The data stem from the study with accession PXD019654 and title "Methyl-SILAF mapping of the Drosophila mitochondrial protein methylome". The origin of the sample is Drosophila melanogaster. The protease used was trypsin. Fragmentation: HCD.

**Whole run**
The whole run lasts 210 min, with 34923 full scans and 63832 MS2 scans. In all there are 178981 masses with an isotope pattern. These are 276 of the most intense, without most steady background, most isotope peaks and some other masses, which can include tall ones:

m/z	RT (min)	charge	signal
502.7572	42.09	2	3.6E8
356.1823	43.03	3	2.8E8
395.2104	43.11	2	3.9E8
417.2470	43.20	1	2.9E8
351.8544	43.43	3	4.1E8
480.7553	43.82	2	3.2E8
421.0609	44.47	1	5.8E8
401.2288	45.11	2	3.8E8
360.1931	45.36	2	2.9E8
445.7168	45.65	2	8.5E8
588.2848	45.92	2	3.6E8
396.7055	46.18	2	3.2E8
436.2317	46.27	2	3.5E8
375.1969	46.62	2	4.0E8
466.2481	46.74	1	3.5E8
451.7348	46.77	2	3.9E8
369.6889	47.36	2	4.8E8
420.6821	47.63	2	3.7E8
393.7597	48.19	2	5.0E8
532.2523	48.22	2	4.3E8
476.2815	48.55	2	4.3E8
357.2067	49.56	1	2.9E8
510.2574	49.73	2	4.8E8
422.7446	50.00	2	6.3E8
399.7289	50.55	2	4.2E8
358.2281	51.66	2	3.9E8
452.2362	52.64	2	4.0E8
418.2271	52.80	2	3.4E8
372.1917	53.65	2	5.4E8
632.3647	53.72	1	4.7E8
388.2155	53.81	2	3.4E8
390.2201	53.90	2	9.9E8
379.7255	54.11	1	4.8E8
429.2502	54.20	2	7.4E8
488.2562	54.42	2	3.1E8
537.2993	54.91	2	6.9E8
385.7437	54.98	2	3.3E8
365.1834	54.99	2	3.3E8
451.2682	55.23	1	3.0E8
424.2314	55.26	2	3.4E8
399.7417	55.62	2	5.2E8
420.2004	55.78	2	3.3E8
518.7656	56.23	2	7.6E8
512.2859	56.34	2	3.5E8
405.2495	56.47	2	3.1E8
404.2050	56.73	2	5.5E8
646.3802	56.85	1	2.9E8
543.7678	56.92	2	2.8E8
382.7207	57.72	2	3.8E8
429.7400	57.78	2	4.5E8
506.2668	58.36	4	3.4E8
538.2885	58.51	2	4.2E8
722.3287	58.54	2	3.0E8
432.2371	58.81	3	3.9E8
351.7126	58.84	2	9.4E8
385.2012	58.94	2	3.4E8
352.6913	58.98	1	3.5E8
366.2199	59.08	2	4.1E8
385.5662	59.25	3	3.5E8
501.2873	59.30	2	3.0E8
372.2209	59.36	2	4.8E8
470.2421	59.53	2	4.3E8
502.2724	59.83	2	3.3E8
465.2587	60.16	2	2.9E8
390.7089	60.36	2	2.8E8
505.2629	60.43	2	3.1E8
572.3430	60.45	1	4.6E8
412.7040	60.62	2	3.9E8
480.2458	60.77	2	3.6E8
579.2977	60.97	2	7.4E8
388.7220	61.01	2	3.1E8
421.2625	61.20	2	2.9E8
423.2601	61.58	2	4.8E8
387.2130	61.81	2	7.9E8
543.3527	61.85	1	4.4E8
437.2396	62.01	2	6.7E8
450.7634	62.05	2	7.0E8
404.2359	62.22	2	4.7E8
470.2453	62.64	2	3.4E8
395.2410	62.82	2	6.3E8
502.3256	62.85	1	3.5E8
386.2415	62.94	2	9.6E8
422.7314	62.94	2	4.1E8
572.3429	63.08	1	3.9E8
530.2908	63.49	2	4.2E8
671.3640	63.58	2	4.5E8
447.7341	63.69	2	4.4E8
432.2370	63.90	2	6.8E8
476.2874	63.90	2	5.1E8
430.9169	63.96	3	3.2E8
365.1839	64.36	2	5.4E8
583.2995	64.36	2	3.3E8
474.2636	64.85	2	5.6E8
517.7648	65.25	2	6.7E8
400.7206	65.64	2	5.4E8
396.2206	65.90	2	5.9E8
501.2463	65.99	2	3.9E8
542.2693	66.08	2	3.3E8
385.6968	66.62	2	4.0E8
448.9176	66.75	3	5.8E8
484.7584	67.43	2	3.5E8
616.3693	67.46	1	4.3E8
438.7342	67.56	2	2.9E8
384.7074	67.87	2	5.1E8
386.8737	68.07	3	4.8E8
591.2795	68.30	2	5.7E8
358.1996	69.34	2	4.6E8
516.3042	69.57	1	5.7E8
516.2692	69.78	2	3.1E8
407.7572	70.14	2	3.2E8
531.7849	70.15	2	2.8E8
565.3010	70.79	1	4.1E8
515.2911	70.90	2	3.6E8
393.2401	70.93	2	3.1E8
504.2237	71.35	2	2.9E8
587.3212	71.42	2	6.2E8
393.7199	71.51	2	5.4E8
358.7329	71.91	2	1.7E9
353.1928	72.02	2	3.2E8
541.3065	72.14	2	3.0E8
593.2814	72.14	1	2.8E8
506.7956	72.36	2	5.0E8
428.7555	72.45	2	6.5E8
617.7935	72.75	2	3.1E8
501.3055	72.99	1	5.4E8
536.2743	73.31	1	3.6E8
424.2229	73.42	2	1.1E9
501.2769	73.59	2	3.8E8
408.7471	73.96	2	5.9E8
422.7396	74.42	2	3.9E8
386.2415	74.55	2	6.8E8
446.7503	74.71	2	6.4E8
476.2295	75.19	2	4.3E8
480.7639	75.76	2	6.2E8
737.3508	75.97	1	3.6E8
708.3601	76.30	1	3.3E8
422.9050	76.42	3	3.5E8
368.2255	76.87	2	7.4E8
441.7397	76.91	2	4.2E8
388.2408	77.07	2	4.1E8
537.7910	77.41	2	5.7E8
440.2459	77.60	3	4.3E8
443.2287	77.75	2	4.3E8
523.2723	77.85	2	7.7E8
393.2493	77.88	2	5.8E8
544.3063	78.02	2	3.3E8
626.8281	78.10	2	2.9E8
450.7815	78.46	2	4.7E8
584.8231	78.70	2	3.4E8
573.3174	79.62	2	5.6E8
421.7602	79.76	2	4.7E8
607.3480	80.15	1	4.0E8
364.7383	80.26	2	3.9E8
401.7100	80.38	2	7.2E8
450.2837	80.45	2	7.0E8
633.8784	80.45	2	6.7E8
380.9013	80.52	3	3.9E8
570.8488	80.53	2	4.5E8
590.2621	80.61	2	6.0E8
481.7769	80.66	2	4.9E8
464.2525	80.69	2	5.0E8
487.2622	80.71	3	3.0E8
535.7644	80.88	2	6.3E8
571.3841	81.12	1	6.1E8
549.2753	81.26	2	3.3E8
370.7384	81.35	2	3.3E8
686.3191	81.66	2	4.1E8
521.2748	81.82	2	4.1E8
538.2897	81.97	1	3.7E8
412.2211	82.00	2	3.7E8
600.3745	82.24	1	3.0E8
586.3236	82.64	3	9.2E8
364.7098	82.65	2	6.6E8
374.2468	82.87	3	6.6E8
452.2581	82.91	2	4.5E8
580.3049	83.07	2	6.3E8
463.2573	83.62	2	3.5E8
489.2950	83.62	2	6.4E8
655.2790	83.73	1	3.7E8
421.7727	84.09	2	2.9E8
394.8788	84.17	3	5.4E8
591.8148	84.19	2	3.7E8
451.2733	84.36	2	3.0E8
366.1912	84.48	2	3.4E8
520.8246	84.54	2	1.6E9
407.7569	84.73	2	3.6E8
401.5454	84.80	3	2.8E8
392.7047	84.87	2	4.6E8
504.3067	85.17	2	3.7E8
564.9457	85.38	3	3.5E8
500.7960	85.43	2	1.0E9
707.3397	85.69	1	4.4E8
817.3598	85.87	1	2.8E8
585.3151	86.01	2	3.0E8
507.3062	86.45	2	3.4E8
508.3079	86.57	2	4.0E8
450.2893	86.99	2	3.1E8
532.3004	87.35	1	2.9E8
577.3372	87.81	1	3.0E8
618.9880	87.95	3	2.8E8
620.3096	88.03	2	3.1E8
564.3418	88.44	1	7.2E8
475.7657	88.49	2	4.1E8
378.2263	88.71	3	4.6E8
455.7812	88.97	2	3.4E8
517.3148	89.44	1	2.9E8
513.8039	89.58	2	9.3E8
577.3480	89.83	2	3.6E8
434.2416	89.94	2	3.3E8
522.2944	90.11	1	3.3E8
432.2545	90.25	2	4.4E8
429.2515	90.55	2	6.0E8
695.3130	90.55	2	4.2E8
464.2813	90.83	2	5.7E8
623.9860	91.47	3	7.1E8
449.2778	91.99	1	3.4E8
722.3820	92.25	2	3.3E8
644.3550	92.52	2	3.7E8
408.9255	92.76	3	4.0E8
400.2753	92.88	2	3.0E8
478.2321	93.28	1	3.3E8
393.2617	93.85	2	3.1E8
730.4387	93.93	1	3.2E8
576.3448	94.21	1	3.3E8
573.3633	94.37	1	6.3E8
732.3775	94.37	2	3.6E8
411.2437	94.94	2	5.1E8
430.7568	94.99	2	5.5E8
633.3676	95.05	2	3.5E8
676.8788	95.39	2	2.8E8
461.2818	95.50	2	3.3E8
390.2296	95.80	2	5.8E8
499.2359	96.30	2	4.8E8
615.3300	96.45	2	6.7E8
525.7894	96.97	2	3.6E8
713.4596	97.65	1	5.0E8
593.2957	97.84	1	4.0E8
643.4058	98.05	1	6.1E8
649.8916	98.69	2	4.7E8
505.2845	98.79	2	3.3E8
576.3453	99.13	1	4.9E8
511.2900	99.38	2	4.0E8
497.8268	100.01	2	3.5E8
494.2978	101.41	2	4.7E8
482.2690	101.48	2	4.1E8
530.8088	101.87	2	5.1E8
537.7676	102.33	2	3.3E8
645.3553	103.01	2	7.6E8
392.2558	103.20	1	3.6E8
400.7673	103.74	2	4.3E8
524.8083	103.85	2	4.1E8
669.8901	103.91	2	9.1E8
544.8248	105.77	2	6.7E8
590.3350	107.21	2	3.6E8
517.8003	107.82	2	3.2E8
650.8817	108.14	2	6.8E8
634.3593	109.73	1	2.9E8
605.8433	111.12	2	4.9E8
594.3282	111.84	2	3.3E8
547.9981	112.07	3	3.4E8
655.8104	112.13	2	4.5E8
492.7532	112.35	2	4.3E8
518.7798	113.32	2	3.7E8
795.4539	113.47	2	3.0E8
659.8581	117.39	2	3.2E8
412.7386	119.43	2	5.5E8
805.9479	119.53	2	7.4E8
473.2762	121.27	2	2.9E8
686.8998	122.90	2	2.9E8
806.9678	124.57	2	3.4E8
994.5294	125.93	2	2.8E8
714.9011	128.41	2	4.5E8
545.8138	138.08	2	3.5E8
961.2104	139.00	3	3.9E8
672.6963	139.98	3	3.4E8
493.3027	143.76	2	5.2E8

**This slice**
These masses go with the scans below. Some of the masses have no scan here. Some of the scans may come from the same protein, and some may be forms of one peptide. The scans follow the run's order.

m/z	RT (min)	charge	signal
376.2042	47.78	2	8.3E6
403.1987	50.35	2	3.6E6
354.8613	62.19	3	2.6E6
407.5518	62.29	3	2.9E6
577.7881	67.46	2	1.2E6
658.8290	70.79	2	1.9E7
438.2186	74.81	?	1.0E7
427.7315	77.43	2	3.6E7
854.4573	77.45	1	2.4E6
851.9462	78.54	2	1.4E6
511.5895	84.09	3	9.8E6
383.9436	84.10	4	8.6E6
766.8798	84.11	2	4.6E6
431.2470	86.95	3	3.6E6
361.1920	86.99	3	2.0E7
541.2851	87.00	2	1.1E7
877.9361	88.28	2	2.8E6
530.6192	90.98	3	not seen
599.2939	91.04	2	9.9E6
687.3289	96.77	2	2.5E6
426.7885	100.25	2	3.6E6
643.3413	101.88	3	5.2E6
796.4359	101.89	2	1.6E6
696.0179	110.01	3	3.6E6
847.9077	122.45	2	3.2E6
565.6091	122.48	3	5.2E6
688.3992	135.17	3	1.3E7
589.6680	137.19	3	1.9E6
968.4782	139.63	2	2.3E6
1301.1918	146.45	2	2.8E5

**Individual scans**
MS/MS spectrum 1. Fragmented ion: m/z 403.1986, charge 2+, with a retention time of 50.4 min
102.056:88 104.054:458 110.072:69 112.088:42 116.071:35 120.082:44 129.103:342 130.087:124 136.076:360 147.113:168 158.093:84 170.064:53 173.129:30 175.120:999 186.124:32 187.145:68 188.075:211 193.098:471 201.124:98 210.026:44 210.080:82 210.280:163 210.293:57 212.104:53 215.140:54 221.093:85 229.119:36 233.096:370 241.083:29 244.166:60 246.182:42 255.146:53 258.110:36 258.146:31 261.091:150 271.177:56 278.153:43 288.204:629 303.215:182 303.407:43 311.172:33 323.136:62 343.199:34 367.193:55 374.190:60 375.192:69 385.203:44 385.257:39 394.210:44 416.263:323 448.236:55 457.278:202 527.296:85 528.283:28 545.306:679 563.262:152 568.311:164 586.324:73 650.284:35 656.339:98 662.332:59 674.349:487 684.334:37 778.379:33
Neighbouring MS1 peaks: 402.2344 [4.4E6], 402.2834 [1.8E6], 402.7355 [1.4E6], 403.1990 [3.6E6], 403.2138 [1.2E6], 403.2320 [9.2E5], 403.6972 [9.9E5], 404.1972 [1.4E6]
Interpreted peaks: imm E at 102.056, imm M at 104.054, imm R-NH3 at 112.088, y(1)-NH3 at 158.093, y(1) at 175.120, a(2) at 233.096, internal EGA at 258.110, b(2) at 261.091, y(2)-NH3 at 271.177, y(2) at 288.204, y(4) at 416.263, y(5)-H2O at 527.296, y(5)-NH3 at 528.283, y(5) at 545.306, y(6)-H2O at 656.339, y(6) at 674.349
Sequences that fit:
#1 MEEGALR [confident]
From: Glutamyl-tRNA(Gln) amidotransferase subunit B, mitochondrial (GatB, Q9VCD0)

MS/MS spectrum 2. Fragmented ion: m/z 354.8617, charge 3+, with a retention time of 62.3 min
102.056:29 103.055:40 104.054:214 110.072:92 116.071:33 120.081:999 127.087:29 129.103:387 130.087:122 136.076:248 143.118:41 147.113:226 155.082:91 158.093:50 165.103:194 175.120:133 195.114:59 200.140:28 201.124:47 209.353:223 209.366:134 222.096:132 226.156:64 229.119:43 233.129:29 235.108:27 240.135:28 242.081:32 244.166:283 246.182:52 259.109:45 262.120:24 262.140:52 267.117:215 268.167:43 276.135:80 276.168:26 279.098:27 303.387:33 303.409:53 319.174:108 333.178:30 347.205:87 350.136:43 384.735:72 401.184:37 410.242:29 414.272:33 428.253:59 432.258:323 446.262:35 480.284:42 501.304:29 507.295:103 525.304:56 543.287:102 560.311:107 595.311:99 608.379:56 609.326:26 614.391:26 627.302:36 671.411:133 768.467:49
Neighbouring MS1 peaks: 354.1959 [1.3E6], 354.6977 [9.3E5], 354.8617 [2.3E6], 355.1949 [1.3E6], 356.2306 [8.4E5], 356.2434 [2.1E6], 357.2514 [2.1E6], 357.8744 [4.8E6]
Interpreted peaks: imm E at 102.056, imm M at 104.054, y(1)-H2O at 129.103, y(1)-NH3 at 130.087, imm Y at 136.076, y(1) at 147.113, y(2)-H2O at 226.156, y(2) at 244.166, a(2) at 267.117, internal PGI at 268.167, y(7)++ at 384.735, internal GIKE at 428.253, y(4) at 501.304, internal PGIKE at 525.304, y(5) at 614.391, y(6) at 671.411, y(7) at 768.467
Sequences that fit:
#1 MYPGIKEPK [confident]
From: beta-N-acetylhexosaminidase (Hexo2, Q9W3C4)

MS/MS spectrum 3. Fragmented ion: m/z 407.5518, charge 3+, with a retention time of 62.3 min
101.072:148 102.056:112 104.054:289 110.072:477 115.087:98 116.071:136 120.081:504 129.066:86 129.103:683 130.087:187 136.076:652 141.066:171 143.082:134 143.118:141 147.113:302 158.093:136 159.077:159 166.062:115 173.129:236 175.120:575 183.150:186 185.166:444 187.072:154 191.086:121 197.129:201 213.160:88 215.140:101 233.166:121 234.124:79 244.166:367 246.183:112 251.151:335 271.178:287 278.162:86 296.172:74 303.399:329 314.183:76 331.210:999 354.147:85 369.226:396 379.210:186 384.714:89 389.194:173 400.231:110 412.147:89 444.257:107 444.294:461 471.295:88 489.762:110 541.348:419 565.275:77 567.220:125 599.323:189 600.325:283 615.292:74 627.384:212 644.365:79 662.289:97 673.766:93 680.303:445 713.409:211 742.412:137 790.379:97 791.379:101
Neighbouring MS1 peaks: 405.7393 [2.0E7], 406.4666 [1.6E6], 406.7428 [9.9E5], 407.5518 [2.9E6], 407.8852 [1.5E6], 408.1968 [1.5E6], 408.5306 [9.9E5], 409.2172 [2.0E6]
Interpreted peaks: imm Q at 101.072, imm E at 102.056, imm H at 110.072, y(1)-NH3 at 158.093, y(1) at 175.120, b(2) at 251.151, y(5)++ at 271.178, y(3)-NH3 at 314.183, y(3) at 331.210, b(3) at 379.210, y(4) at 444.294, y(5) at 541.348, b(5) at 565.275, b(6)-H2O at 662.289, b(6) at 680.303
Sequences that fit:
#1 IHQEGDPLGVR [confident]
From: Glutamyl-tRNA(Gln) amidotransferase subunit B, mitochondrial (GatB, Q9VCD0)

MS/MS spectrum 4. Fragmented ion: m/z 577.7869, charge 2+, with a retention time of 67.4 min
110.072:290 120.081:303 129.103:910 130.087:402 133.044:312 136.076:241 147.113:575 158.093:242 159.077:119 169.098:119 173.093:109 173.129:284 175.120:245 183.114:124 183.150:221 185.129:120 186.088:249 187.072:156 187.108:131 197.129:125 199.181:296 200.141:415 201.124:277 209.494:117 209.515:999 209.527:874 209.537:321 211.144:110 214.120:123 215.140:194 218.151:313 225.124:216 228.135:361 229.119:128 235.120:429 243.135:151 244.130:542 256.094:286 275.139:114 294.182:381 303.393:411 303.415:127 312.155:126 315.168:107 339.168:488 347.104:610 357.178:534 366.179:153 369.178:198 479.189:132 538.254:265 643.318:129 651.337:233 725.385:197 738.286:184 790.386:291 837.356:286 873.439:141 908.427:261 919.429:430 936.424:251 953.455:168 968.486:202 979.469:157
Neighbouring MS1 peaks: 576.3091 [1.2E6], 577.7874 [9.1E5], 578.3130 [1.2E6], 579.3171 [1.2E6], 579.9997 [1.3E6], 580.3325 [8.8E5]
Interpreted peaks: imm Y at 136.076, y(1)-NH3 at 158.093, a(2) at 173.129, y(1) at 175.120, b(2)-H2O at 183.114, b(2) at 201.124, b(5) at 538.254, y(8) at 790.386, y(9)-NH3 at 936.424, y(9) at 953.455, b(10) at 979.469
Sequences that fit:
#1 TVYSSGMPVGR with an M+1 precursor [unlikely]
From: beta-N-acetylhexosaminidase (Hexo2, Q9W3C4), if the peptide is right

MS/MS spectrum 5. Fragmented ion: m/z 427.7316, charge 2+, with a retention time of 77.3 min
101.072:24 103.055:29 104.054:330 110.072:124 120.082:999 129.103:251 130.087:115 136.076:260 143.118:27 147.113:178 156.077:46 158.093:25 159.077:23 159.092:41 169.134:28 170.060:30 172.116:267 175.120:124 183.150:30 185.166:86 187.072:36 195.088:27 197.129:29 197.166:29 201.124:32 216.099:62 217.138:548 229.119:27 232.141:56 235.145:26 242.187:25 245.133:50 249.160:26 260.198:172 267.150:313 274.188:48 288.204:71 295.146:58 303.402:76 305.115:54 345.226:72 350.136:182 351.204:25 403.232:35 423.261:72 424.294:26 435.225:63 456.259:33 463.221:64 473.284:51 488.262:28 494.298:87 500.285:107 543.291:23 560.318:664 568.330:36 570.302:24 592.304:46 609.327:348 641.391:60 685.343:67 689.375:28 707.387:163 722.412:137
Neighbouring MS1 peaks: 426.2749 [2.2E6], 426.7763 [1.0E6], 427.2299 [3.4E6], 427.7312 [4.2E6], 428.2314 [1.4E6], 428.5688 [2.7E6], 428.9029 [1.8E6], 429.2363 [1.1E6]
Interpreted peaks: imm Q at 101.072, imm F at 120.082, y(1)-NH3 at 158.093, y(1) at 175.120, y(2) at 232.141, a(2) at 267.150, b(2) at 295.146, y(3) at 345.226, y(4)-NH3 at 456.259, y(4) at 473.284, y(5)-NH3 at 543.291, y(5) at 560.318, y(6)-H2O at 689.375, y(6) at 707.387
Sequences that fit:
#1 FFSQIGR [confident]
From: Protein NipSnap (Nipsnap, Q9VXK0)

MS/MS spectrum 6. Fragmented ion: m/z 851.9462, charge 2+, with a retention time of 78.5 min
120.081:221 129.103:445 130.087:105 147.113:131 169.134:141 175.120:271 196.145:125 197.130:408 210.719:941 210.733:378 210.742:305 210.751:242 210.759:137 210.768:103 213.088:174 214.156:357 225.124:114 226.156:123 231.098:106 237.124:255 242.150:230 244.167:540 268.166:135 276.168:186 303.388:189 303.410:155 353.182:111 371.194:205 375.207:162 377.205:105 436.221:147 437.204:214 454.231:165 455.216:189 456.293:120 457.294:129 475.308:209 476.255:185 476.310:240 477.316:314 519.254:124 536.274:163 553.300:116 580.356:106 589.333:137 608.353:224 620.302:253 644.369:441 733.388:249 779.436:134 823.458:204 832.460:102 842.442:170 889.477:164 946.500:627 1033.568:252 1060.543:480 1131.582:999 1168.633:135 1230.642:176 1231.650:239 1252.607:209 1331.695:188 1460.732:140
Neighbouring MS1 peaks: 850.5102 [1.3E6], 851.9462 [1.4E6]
Interpreted peaks: y(1) at 175.120, a(2) at 214.156, b(2)-NH3 at 225.124, b(2) at 242.150, y(2) at 276.168, b(3)-H2O at 353.182, b(3) at 371.194, b(4)-H2O at 454.231, b(4)-NH3 at 455.216, y(4) at 519.254, b(5)-H2O at 553.300, y(5) at 620.302, y(6) at 733.388, y(7) at 832.460, p-H2O++ at 842.442, y(8) at 889.477, y(9) at 946.500, y(10) at 1060.543, y(11) at 1131.582, y(12) at 1230.642, y(12) 13C at 1231.650, y(13) at 1331.695, y(14) at 1460.732
Sequences that fit:
#1 QLETVANGGVITNETR with an M+1 precursor [confident]
From: Glutamyl-tRNA(Gln) amidotransferase subunit B, mitochondrial (GatB, Q9VCD0)

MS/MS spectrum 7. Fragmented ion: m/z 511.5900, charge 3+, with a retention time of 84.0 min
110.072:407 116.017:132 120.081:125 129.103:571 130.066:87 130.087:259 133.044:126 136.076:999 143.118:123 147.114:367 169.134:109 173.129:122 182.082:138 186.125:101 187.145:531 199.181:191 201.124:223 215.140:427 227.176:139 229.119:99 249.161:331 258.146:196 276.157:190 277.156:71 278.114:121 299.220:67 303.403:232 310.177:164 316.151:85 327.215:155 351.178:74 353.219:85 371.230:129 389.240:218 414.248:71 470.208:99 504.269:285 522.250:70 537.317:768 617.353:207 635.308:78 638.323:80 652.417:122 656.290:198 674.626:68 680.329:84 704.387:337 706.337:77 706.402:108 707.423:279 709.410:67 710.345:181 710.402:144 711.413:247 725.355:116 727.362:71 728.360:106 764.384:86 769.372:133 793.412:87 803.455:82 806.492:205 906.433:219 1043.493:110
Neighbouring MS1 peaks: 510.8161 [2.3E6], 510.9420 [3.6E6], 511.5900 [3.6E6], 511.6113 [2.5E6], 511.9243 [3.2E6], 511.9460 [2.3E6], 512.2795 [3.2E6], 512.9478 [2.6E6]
Interpreted peaks: imm H at 110.072, y(1)-H2O at 129.103, y(1)-NH3 at 130.087, imm C(cam) at 133.044, imm Y at 136.076, y(1) at 147.114, a(2) at 249.161, b(2) at 277.156, y(2) at 310.177, internal NVH at 351.178, y(3) at 470.208, y(7)++ at 522.250, y(4) at 656.290, b(6) at 764.384, y(5) at 769.372, y(6) at 906.433, y(7) at 1043.493
Sequences that fit:
#1 LYNVHHIWC(cam)YK [confident]
From: Protein NipSnap (Nipsnap, Q9VXK0)

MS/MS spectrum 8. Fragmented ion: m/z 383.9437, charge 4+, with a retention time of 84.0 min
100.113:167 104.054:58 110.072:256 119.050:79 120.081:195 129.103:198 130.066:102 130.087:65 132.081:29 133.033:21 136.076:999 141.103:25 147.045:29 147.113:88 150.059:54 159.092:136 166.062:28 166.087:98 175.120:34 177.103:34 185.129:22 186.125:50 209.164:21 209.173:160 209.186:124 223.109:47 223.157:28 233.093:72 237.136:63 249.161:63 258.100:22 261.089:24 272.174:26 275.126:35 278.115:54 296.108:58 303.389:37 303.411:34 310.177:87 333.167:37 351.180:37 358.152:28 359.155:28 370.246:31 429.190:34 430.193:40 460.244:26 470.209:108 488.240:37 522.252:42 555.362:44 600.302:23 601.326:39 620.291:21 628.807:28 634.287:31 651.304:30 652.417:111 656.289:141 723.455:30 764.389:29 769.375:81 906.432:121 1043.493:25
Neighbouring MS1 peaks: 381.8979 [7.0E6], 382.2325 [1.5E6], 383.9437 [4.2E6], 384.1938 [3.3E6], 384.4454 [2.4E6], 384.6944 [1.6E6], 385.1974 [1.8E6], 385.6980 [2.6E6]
The same neutral mass as scan 7, at another charge and at about the same time. Recurring here: that scan's y(1), y(2), y(3), y(4), y(5), y(6), y(7) and y(7)++.
Interpreted peaks: imm H at 110.072, y(1)-H2O at 129.103, y(1)-NH3 at 130.087, imm Y at 136.076, y(1) at 147.113, imm W at 159.092, internal VH at 237.136, a(2) at 249.161, internal HH at 275.126, internal YN at 278.115, y(2) at 310.177, internal NVH at 351.180, y(3) at 470.209, internal NVHH at 488.240, y(7)++ at 522.252, y(9)-NH3++ at 620.291, y(9)++ at 628.807, y(4) at 656.289, b(6) at 764.389, y(5) at 769.375, y(6) at 906.432, y(7) at 1043.493
Sequences that fit:
#1 LYNVHHIWC(cam)YK [confident]
From: Protein NipSnap (Nipsnap, Q9VXK0)

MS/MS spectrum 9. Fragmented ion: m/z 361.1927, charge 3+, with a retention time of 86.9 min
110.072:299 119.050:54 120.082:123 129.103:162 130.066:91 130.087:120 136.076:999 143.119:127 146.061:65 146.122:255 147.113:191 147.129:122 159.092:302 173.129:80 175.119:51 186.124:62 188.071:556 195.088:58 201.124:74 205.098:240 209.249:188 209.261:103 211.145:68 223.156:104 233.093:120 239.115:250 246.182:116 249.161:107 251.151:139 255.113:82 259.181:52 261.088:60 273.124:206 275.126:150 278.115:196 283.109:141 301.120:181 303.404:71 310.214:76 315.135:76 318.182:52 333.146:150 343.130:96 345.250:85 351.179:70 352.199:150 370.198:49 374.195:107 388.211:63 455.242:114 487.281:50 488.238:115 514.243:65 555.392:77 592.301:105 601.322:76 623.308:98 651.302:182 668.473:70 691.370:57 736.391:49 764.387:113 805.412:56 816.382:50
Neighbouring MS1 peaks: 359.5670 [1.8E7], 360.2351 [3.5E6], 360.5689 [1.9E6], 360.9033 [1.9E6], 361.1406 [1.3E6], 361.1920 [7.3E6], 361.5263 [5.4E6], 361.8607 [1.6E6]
Relative to scan 8, the neutral mass is about 451.19 Da lighter. The peaks in common include that scan's b(6). Shifted by that mass: scan 8's y(4) to 205.098 (y(1) here), y(5) to 318.182 (y(2) here), y(6) to 455.242 (y(3) here), y(7) to 592.301 (y(4) here).
Interpreted peaks: imm H at 110.072, imm Y at 136.076, imm W at 159.092, y(1) at 205.098, a(2) at 249.161, y(2) at 318.182, internal NVH at 351.179, internal VHH at 374.195, internal HHI at 388.211, y(3) at 455.242, internal VHHI at 487.281, internal NVHH at 488.238, internal YNVH at 514.243, y(4) at 592.301, y(5) at 691.370, a(6) at 736.391, b(6) at 764.387, y(6) at 805.412
Sequences that fit:
#1 LYNVHHIW [probable]
From: Protein NipSnap (Nipsnap, Q9VXK0)

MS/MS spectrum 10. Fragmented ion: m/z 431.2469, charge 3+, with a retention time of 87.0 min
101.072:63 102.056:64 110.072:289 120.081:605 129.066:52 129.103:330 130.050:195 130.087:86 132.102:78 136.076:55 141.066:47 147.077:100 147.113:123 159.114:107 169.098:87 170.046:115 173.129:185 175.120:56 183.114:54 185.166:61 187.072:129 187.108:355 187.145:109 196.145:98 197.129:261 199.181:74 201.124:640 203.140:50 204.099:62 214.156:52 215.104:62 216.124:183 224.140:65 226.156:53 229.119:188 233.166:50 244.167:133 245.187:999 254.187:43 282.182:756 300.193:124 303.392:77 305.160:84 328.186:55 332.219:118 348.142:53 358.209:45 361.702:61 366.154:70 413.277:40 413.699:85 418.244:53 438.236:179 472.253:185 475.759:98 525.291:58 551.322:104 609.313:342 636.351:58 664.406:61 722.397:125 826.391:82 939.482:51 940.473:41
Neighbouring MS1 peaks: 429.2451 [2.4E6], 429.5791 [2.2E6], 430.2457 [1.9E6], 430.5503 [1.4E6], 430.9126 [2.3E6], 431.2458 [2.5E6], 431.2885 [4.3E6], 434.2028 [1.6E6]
Interpreted peaks: a(1) at 101.072, imm H at 110.072, y(1)-H2O at 129.103, y(1)-NH3 at 130.087, y(1) at 147.113, a(2) at 214.156, b(2)-H2O at 224.140, y(2)-H2O at 226.156, y(2) at 244.167, y(5)++ at 305.160, internal LVD at 328.186, y(3) at 358.209, y(6)++ at 361.702, internal HNN at 366.154, y(7)++ at 418.244, b(4)-H2O at 438.236, y(4) at 472.253, y(8)++ at 475.759, y(9)++ at 525.291, b(5)-H2O at 551.322, y(5) at 609.313, b(6)-H2O at 664.406, y(6) at 722.397
Sequences that fit:
#1 QLVDLLHNNPK with an M+1 precursor [confident]
From: Glutamyl-tRNA(Gln) amidotransferase subunit B, mitochondrial (GatB, Q9VCD0)

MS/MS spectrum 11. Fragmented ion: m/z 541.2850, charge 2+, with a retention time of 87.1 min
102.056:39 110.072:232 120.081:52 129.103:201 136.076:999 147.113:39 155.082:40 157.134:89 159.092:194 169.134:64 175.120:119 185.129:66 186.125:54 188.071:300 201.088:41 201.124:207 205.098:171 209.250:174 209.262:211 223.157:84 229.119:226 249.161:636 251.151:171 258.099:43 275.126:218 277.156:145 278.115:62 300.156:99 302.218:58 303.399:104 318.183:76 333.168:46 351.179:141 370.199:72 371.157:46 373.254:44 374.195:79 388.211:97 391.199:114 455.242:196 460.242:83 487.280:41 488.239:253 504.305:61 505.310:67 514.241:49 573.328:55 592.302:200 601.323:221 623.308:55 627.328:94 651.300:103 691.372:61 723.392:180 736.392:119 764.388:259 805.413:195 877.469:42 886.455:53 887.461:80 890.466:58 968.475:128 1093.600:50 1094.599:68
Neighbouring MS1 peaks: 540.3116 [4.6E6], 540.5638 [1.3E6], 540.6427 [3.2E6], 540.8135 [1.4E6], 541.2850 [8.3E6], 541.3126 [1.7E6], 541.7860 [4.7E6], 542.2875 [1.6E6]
The same neutral mass as scan 9, in a different charge state and at about the same time. Shared peaks include that scan's b(6), y(1), y(2), y(3), y(4), y(5) and y(6).
Interpreted peaks: imm H at 110.072, imm Y at 136.076, imm W at 159.092, y(1) at 205.098, internal HI-CO at 223.157, a(2) at 249.161, internal HI at 251.151, internal HH at 275.126, b(2) at 277.156, internal YN at 278.115, y(2) at 318.183, internal NVH at 351.179, internal VHH at 374.195, internal HHI at 388.211, b(3) at 391.199, y(3) at 455.242, internal VHHI at 487.280, internal NVHH at 488.239, internal YNVH at 514.241, y(4) at 592.302, b(5) at 627.328, y(5) at 691.372, a(6) at 736.392, b(6) at 764.388, y(6) at 805.413, b(7) at 877.469, y(7) at 968.475
Sequences that fit:
#1 LYNVHHIW [confident]
From: Protein NipSnap (Nipsnap, Q9VXK0)

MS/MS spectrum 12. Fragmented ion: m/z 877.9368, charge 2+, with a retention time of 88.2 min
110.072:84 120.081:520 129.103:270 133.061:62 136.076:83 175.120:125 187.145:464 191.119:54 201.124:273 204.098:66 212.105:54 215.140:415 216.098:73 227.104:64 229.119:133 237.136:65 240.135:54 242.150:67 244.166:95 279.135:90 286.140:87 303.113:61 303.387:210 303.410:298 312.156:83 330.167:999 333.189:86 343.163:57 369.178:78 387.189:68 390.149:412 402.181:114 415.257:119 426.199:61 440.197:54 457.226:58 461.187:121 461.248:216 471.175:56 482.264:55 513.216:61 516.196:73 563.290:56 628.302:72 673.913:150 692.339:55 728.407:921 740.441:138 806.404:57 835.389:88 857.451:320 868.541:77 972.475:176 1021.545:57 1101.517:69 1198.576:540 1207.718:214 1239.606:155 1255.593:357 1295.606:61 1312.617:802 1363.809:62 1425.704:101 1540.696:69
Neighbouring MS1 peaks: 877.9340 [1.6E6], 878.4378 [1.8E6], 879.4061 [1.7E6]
Interpreted peaks: y(1) at 175.120, a(2) at 187.145, internal LD-CO at 201.124, internal GGP at 212.105, b(2) at 215.140, internal QS at 216.098, internal PE at 227.104, internal LD at 229.119, internal IQ at 242.150, internal DIG at 286.140, b(3)-H2O at 312.156, b(3) at 330.167, y(3) at 333.189, internal DIGG at 343.163, y(4) at 461.248, internal PEDE at 471.175, b(5)-H2O at 482.264, y(12)++ at 628.302, y(7) at 728.407, y(8) at 857.451, y(9) at 972.475, y(10) at 1101.517, y(11) at 1198.576, y(12) at 1255.593, y(13) at 1312.617, y(14) at 1425.704
Sequences that fit:
#1 TLDIGGPEDEPGIQSAR [confident]
From: palmitoyl-protein hydrolase (CG18815-RA, C0PV64)

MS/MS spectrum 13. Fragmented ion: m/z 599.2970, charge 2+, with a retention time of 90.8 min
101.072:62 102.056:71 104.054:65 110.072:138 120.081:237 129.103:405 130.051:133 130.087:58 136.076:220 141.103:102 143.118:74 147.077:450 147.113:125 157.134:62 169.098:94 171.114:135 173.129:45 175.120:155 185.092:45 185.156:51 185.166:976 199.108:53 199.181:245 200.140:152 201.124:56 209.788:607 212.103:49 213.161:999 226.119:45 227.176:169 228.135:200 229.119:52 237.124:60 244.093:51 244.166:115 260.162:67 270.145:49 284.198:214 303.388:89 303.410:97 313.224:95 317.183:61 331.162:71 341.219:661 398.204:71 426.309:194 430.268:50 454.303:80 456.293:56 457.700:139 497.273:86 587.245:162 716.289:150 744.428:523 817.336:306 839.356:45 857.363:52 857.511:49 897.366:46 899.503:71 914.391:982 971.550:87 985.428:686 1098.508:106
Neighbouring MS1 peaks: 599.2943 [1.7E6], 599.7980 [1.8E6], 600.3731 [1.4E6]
Interpreted peaks: imm Q at 101.072, imm F at 120.081, y(1)-NH3 at 130.051, internal AP-CO at 141.103, y(1) at 147.077, internal AP at 169.098, internal PT-CO at 171.114, internal SP at 185.092, a(2) at 185.166, internal PT at 199.108, b(2) at 213.161, internal APT at 270.145, b(3) at 284.198, y(3) at 331.162, y(6) at 716.289, y(7) at 817.336, y(8)-NH3 at 897.366, y(8) at 914.391, y(9) at 985.428, y(10) at 1098.508
Sequences that fit:
#1 VLAPTEFSPSQ, carrying a sodium ion in place of a proton (+21.982 Da) at an undetermined site [probable]
From: Protein NipSnap (Nipsnap, Q9VXK0)

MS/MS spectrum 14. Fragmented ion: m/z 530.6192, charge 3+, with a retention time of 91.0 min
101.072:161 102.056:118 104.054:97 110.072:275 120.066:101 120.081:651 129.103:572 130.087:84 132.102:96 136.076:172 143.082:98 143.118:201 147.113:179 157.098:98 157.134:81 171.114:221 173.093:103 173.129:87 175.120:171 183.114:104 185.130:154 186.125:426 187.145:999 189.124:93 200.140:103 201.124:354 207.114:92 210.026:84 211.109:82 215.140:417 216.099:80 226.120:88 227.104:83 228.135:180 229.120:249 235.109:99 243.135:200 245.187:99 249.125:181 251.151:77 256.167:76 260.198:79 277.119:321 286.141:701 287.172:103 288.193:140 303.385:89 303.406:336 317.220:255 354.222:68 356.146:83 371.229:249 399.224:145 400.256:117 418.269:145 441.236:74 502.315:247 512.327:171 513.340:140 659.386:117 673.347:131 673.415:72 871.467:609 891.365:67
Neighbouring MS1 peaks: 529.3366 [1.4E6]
Interpreted peaks: imm Q at 101.072, imm E at 102.056, imm F at 120.081, y(1) at 175.120, a(2) at 187.145, b(2) at 215.140, internal LKE at 371.229, y(5) at 659.386, y(7) at 871.467
Sequences that fit:
#1 TLFEVQPDLKENR with an M+1 precursor [unlikely]
From: Regucalcin (smp-30, H8F4T3), if the peptide is right

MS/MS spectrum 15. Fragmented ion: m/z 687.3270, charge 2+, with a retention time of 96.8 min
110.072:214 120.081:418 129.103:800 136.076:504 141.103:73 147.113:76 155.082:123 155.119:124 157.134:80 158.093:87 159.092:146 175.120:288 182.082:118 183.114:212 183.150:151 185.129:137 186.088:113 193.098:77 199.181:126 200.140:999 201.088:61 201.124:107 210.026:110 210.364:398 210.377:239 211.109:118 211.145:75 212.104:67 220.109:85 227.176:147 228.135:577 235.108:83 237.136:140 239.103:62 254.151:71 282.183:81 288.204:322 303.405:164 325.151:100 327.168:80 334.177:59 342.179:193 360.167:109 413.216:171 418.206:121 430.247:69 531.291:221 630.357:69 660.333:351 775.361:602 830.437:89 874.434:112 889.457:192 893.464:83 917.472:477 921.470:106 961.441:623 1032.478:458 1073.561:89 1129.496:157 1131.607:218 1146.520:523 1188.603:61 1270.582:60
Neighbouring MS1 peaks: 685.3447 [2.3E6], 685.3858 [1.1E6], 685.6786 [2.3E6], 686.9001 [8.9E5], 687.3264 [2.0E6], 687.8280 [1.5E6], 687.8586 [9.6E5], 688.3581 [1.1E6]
Interpreted peaks: y(1)-NH3 at 158.093, imm W at 159.092, y(1) at 175.120, internal NA at 186.088, a(2) at 200.140, b(2)-NH3 at 211.109, b(2) at 228.135, b(3)-NH3 at 325.151, b(3) at 342.179, b(4) at 413.216, y(3) at 418.206, y(4) at 531.291, y(5) at 660.333, y(6) at 775.361, y(7) at 961.441, y(8) at 1032.478, y(9)-NH3 at 1129.496, y(9) at 1146.520
Sequences that fit:
#1 NLNAWDEINER [confident]
From: beta-N-acetylhexosaminidase (Hexo2, Q9W3C4)
Likely interfering peptide: FGPGVSAEVGADLR, charge 2, m/z 687.86; its peaks: y(2) at 288.204, y(6) at 630.357, y(8) at 830.437, y(9) at 917.472, y(11) at 1073.561

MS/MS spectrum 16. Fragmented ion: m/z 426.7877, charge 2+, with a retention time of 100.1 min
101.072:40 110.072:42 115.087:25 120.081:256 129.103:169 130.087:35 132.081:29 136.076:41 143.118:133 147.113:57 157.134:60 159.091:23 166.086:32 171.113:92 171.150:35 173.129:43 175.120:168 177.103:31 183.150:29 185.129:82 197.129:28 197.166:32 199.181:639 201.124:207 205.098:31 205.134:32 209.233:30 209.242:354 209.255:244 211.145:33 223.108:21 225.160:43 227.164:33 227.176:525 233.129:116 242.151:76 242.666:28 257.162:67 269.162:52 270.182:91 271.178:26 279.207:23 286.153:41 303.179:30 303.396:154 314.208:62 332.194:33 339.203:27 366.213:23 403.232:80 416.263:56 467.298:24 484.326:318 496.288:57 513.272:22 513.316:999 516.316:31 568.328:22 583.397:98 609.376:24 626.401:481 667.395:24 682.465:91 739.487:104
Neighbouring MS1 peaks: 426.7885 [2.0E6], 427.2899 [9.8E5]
Interpreted peaks: imm Q at 101.072, y(1) at 175.120, internal LP-CO at 183.150, a(2) at 199.181, internal LP at 211.145, b(2) at 227.176, internal LQ at 242.151, y(4)++ at 257.162, y(2)-NH3 at 286.153, y(2) at 303.179, internal PLQ at 339.203, y(3) at 416.263, y(4)-NH3 at 496.288, y(4) at 513.316, y(5)-NH3 at 609.376, y(5) at 626.401, y(6) at 739.487
Sequences that fit:
#1 LLLPLQR [confident]
From: Molybdenum cofactor biosynthesis protein 1 (Mocs1, Q8IQF1)

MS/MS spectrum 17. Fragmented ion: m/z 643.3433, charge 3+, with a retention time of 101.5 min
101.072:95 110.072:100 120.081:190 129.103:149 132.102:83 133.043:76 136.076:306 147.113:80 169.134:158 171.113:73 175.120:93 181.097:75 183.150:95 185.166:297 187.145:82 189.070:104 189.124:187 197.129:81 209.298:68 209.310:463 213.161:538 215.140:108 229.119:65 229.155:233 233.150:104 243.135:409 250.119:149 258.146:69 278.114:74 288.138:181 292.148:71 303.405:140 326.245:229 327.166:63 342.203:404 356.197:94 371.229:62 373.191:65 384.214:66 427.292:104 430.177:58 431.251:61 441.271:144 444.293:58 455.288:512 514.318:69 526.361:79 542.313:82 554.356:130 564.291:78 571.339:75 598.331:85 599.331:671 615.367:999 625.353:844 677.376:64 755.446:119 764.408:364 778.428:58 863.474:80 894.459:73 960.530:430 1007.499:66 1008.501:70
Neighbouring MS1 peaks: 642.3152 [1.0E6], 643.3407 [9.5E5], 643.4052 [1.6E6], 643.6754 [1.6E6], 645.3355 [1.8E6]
Interpreted peaks: imm Q at 101.072, imm F at 120.081, imm C(cam) at 133.043, y(1) at 175.120, a(2) at 185.166, b(2) at 213.161, b(3) at 373.191, y(5) at 564.291, y(6) at 677.376, y(7) at 764.408, y(8) at 863.474, y(9) at 960.530
Sequences that fit:
#1 VIC(cam)PTAPTQPVSLNAGFR [probable]
From: palmitoyl-protein hydrolase (CG18815-RA, C0PV64)

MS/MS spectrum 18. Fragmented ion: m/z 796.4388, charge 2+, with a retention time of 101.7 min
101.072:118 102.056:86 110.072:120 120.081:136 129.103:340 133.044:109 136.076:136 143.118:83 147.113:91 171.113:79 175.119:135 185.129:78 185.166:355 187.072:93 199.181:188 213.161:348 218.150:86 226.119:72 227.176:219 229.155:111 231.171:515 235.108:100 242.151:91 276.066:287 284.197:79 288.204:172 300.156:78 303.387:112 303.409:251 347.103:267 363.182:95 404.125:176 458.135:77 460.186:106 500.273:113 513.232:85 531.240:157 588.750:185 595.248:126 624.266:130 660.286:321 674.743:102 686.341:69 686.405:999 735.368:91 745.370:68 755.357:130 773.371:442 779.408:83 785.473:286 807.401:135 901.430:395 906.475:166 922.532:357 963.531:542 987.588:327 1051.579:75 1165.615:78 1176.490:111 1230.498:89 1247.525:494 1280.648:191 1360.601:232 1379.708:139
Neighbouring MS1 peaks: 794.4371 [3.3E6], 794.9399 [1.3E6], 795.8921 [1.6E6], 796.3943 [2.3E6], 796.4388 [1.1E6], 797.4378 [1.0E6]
Interpreted peaks: imm E at 102.056, imm H at 110.072, y(1) at 175.119, a(2) at 185.166, b(2) at 213.161, y(3) at 363.182, y(6) at 686.405, a(7) at 779.408, y(7) at 785.473, b(7) at 807.401, b(8) at 906.475, y(8) at 922.532, y(9) at 1051.579, y(10) at 1165.615, y(11) at 1280.648, y(12) at 1379.708
Sequences that fit:
#1 IVVDNEHVPLIMGR [confident]
From: Tudor and KH domain-containing protein homolog (papi, Q9VQ91)

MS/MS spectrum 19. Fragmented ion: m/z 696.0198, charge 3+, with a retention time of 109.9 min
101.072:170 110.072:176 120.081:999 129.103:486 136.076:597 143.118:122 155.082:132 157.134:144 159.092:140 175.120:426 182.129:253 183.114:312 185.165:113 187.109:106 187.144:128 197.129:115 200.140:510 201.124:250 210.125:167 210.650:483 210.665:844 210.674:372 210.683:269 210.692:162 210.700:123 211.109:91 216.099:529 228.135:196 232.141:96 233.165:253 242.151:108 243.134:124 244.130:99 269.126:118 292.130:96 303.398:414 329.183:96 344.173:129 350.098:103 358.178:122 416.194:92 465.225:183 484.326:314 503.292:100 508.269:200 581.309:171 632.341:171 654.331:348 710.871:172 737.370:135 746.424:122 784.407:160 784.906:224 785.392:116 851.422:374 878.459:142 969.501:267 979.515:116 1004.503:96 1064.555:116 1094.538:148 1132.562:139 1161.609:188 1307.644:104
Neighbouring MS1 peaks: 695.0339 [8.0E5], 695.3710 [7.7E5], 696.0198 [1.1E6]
Interpreted peaks: nothing assigned
Sequences that fit: no peptide assigned

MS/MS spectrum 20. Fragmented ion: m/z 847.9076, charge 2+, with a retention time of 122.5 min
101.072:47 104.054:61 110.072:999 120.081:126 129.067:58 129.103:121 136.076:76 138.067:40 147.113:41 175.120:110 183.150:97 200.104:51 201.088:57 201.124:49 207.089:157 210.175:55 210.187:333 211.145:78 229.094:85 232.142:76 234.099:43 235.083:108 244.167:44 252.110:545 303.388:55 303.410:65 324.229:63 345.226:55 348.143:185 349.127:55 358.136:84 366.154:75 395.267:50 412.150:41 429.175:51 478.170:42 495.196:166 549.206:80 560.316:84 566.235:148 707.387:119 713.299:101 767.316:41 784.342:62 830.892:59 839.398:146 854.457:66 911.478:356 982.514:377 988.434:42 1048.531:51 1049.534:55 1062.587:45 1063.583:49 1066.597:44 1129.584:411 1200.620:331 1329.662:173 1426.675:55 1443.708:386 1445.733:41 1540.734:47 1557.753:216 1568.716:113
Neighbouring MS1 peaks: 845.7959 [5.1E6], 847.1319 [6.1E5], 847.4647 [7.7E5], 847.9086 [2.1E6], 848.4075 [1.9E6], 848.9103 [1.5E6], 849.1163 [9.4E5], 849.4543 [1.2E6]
Compared with scan 5, this peptide measures about 840.35 Da heavier. Shared peaks include that scan's y(1), y(2), y(3), y(5) and y(6).
Interpreted peaks: imm Q at 101.072, imm H at 110.072, imm F at 120.081, internal AG at 129.067, y(1) at 175.120, internal EA at 201.088, internal NN at 229.094, y(2) at 232.142, b(2)-H2O at 234.099, b(2)-NH3 at 235.083, b(2) at 252.110, y(3) at 345.226, b(3)-H2O at 348.143, b(3)-NH3 at 349.127, internal NNE at 358.136, b(3) at 366.154, internal NNEA at 429.175, b(4)-NH3 at 478.170, b(4) at 495.196, b(5)-NH3 at 549.206, y(5) at 560.316, b(5) at 566.235, y(6) at 707.387, b(6) at 713.299, b(7)-NH3 at 767.316, b(7) at 784.342, p-NH3++ at 839.398, y(7) at 854.457, y(8) at 911.478, y(9) at 982.514, b(9) at 988.434, y(10) at 1129.584, y(11) at 1200.620, y(12) at 1329.662, y(13)-NH3 at 1426.675, y(13) at 1443.708, y(14)-NH3 at 1540.734, y(14) at 1557.753
Sequences that fit:
#1 HNNEAFAGFFSQIGR [confident]
From: Protein NipSnap (Nipsnap, Q9VXK0)

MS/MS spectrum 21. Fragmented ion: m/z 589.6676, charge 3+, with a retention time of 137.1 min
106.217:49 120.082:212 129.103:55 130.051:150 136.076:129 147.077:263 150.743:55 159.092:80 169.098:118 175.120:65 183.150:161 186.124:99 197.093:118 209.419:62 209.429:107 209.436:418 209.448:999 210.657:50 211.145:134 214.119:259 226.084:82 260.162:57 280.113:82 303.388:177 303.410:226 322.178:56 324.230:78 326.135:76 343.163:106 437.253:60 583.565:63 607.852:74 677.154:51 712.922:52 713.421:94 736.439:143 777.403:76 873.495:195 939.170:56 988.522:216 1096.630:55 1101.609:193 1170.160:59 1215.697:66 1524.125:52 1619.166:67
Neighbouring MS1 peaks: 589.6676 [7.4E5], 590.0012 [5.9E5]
Interpreted peaks: imm F at 120.082, y(1) at 175.120, a(2) at 186.124, b(2)-NH3 at 197.093, b(2) at 214.119, internal PIL at 324.230, b(3)-NH3 at 326.135, b(3) at 343.163, y(7)++ at 437.253, y(10)++ at 607.852, y(12)++ at 712.922, y(6) at 736.439, y(7) at 873.495, y(8) at 988.522, y(9) at 1101.609
Sequences that fit:
#1 VNEPILLDHFLSITR [confident]
From: Glutamyl-tRNA(Gln) amidotransferase subunit B, mitochondrial (GatB, Q9VCD0)

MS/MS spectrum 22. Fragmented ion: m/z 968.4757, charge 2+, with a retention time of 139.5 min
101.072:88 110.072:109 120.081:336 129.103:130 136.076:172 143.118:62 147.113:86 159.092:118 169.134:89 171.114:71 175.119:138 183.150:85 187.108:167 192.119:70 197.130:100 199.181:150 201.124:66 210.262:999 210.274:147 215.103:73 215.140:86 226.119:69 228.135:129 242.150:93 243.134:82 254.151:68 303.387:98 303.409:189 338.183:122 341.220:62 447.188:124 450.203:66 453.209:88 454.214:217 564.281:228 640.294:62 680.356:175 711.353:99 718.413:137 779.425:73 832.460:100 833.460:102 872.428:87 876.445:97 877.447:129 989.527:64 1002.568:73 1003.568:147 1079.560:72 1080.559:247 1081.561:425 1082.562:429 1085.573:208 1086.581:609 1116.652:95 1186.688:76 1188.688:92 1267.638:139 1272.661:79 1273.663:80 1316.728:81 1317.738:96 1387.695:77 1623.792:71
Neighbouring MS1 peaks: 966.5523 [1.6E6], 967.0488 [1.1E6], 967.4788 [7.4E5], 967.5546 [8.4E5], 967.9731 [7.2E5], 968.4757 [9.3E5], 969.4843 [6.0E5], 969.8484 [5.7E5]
Interpreted peaks: nothing assigned
Sequences that fit: no reliable match

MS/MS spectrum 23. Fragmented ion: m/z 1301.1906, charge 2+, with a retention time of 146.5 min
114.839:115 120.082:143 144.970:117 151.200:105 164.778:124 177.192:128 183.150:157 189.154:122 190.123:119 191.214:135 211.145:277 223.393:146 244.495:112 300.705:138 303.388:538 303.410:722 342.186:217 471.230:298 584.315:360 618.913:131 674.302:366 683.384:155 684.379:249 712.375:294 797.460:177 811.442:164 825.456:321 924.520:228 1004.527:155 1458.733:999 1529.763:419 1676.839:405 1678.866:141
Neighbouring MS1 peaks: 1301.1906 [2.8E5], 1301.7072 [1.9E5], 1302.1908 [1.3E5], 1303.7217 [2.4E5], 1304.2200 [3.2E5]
Interpreted peaks: imm F at 120.082, internal PLM at 342.186, internal PLME at 471.230, internal PLMEL at 584.315, internal PLMELV at 683.384, a(7) at 684.379, b(7) at 712.375, a(8) at 797.460, b(8) at 825.456, b(9) at 924.520, y(10) at 1004.527, y(14) at 1458.733, y(15) at 1529.763, y(16) at 1676.839
Sequences that fit:
#1 AGLPLMELVFAPDLETGEEAASLVK with an M+1 precursor [probable]
From: Glutamyl-tRNA(Gln) amidotransferase subunit B, mitochondrial (GatB, Q9VCD0)

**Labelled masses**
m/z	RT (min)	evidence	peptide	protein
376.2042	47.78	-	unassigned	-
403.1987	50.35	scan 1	MEEGALR	GatB
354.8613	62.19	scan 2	MYPGIKEPK	Hexo2
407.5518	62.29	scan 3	IHQEGDPLGVR	GatB
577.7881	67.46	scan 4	TVYSSGMPVGR with an M+1 precursor (only a guess)	Hexo2, if the peptide is right
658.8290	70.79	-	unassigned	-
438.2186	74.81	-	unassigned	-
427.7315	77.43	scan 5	FFSQIGR	Nipsnap
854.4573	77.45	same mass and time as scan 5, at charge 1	FFSQIGR	Nipsnap
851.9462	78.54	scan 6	QLETVANGGVITNETR with an M+1 precursor	GatB
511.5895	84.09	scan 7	LYNVHHIWC(cam)YK	Nipsnap
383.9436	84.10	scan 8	LYNVHHIWC(cam)YK	Nipsnap
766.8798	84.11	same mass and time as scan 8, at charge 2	LYNVHHIWC(cam)YK	Nipsnap
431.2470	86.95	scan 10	QLVDLLHNNPK with an M+1 precursor	GatB
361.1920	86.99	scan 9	LYNVHHIW	Nipsnap
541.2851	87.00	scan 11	LYNVHHIW	Nipsnap
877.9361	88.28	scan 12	TLDIGGPEDEPGIQSAR	palmitoyl-protein hydrolase (C0PV64)
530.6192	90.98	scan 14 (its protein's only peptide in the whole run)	TLFEVQPDLKENR with an M+1 precursor (only a guess)	smp-30, if the peptide is right (rests on one peptide)
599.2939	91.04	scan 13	VLAPTEFSPSQ with a sodium ion in place of a proton (+21.982 Da); the site is not settled	Nipsnap
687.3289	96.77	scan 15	NLNAWDEINER	Hexo2
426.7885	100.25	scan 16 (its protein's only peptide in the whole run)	LLLPLQR	Mocs1 (rests on one peptide)
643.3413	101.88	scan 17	VIC(cam)PTAPTQPVSLNAGFR	palmitoyl-protein hydrolase (C0PV64)
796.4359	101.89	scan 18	IVVDNEHVPLIMGR	papi
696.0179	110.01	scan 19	unassigned	-
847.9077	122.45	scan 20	HNNEAFAGFFSQIGR	Nipsnap
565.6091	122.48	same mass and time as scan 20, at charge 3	HNNEAFAGFFSQIGR	Nipsnap
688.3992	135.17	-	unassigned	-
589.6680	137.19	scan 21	VNEPILLDHFLSITR	GatB
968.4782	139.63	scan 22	unassigned	-
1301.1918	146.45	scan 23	AGLPLMELVFAPDLETGEEAASLVK with an M+1 precursor	GatB

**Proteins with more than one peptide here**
- Scans 1, 3, 6, 10, 21 and 23: 6 peptides of Glutamyl-tRNA(Gln) amidotransferase subunit B, mitochondrial (GatB, Q9VCD0). These scans cover residues 171-195, 211-217, 224-234, 257-272, 354-368 and 426-436 of its 516 residues.
- Scans 2 and 15: 2 peptides of beta-N-acetylhexosaminidase (Hexo2, Q9W3C4). These scans cover residues 439-458 of its 622 residues. Scan 4 may belong here too.
- Scans 5, 7, 8, 9, 11, 13 and 20: 5 peptides of Protein NipSnap (Nipsnap, Q9VXK0). These scans cover residues 202-227 and 263-273 of its 273 residues.
- Scans 12 and 17: 2 peptides of palmitoyl-protein hydrolase (CG18815-RA, C0PV64). These scans cover residues 44-61 and 70-86 of its 279 residues.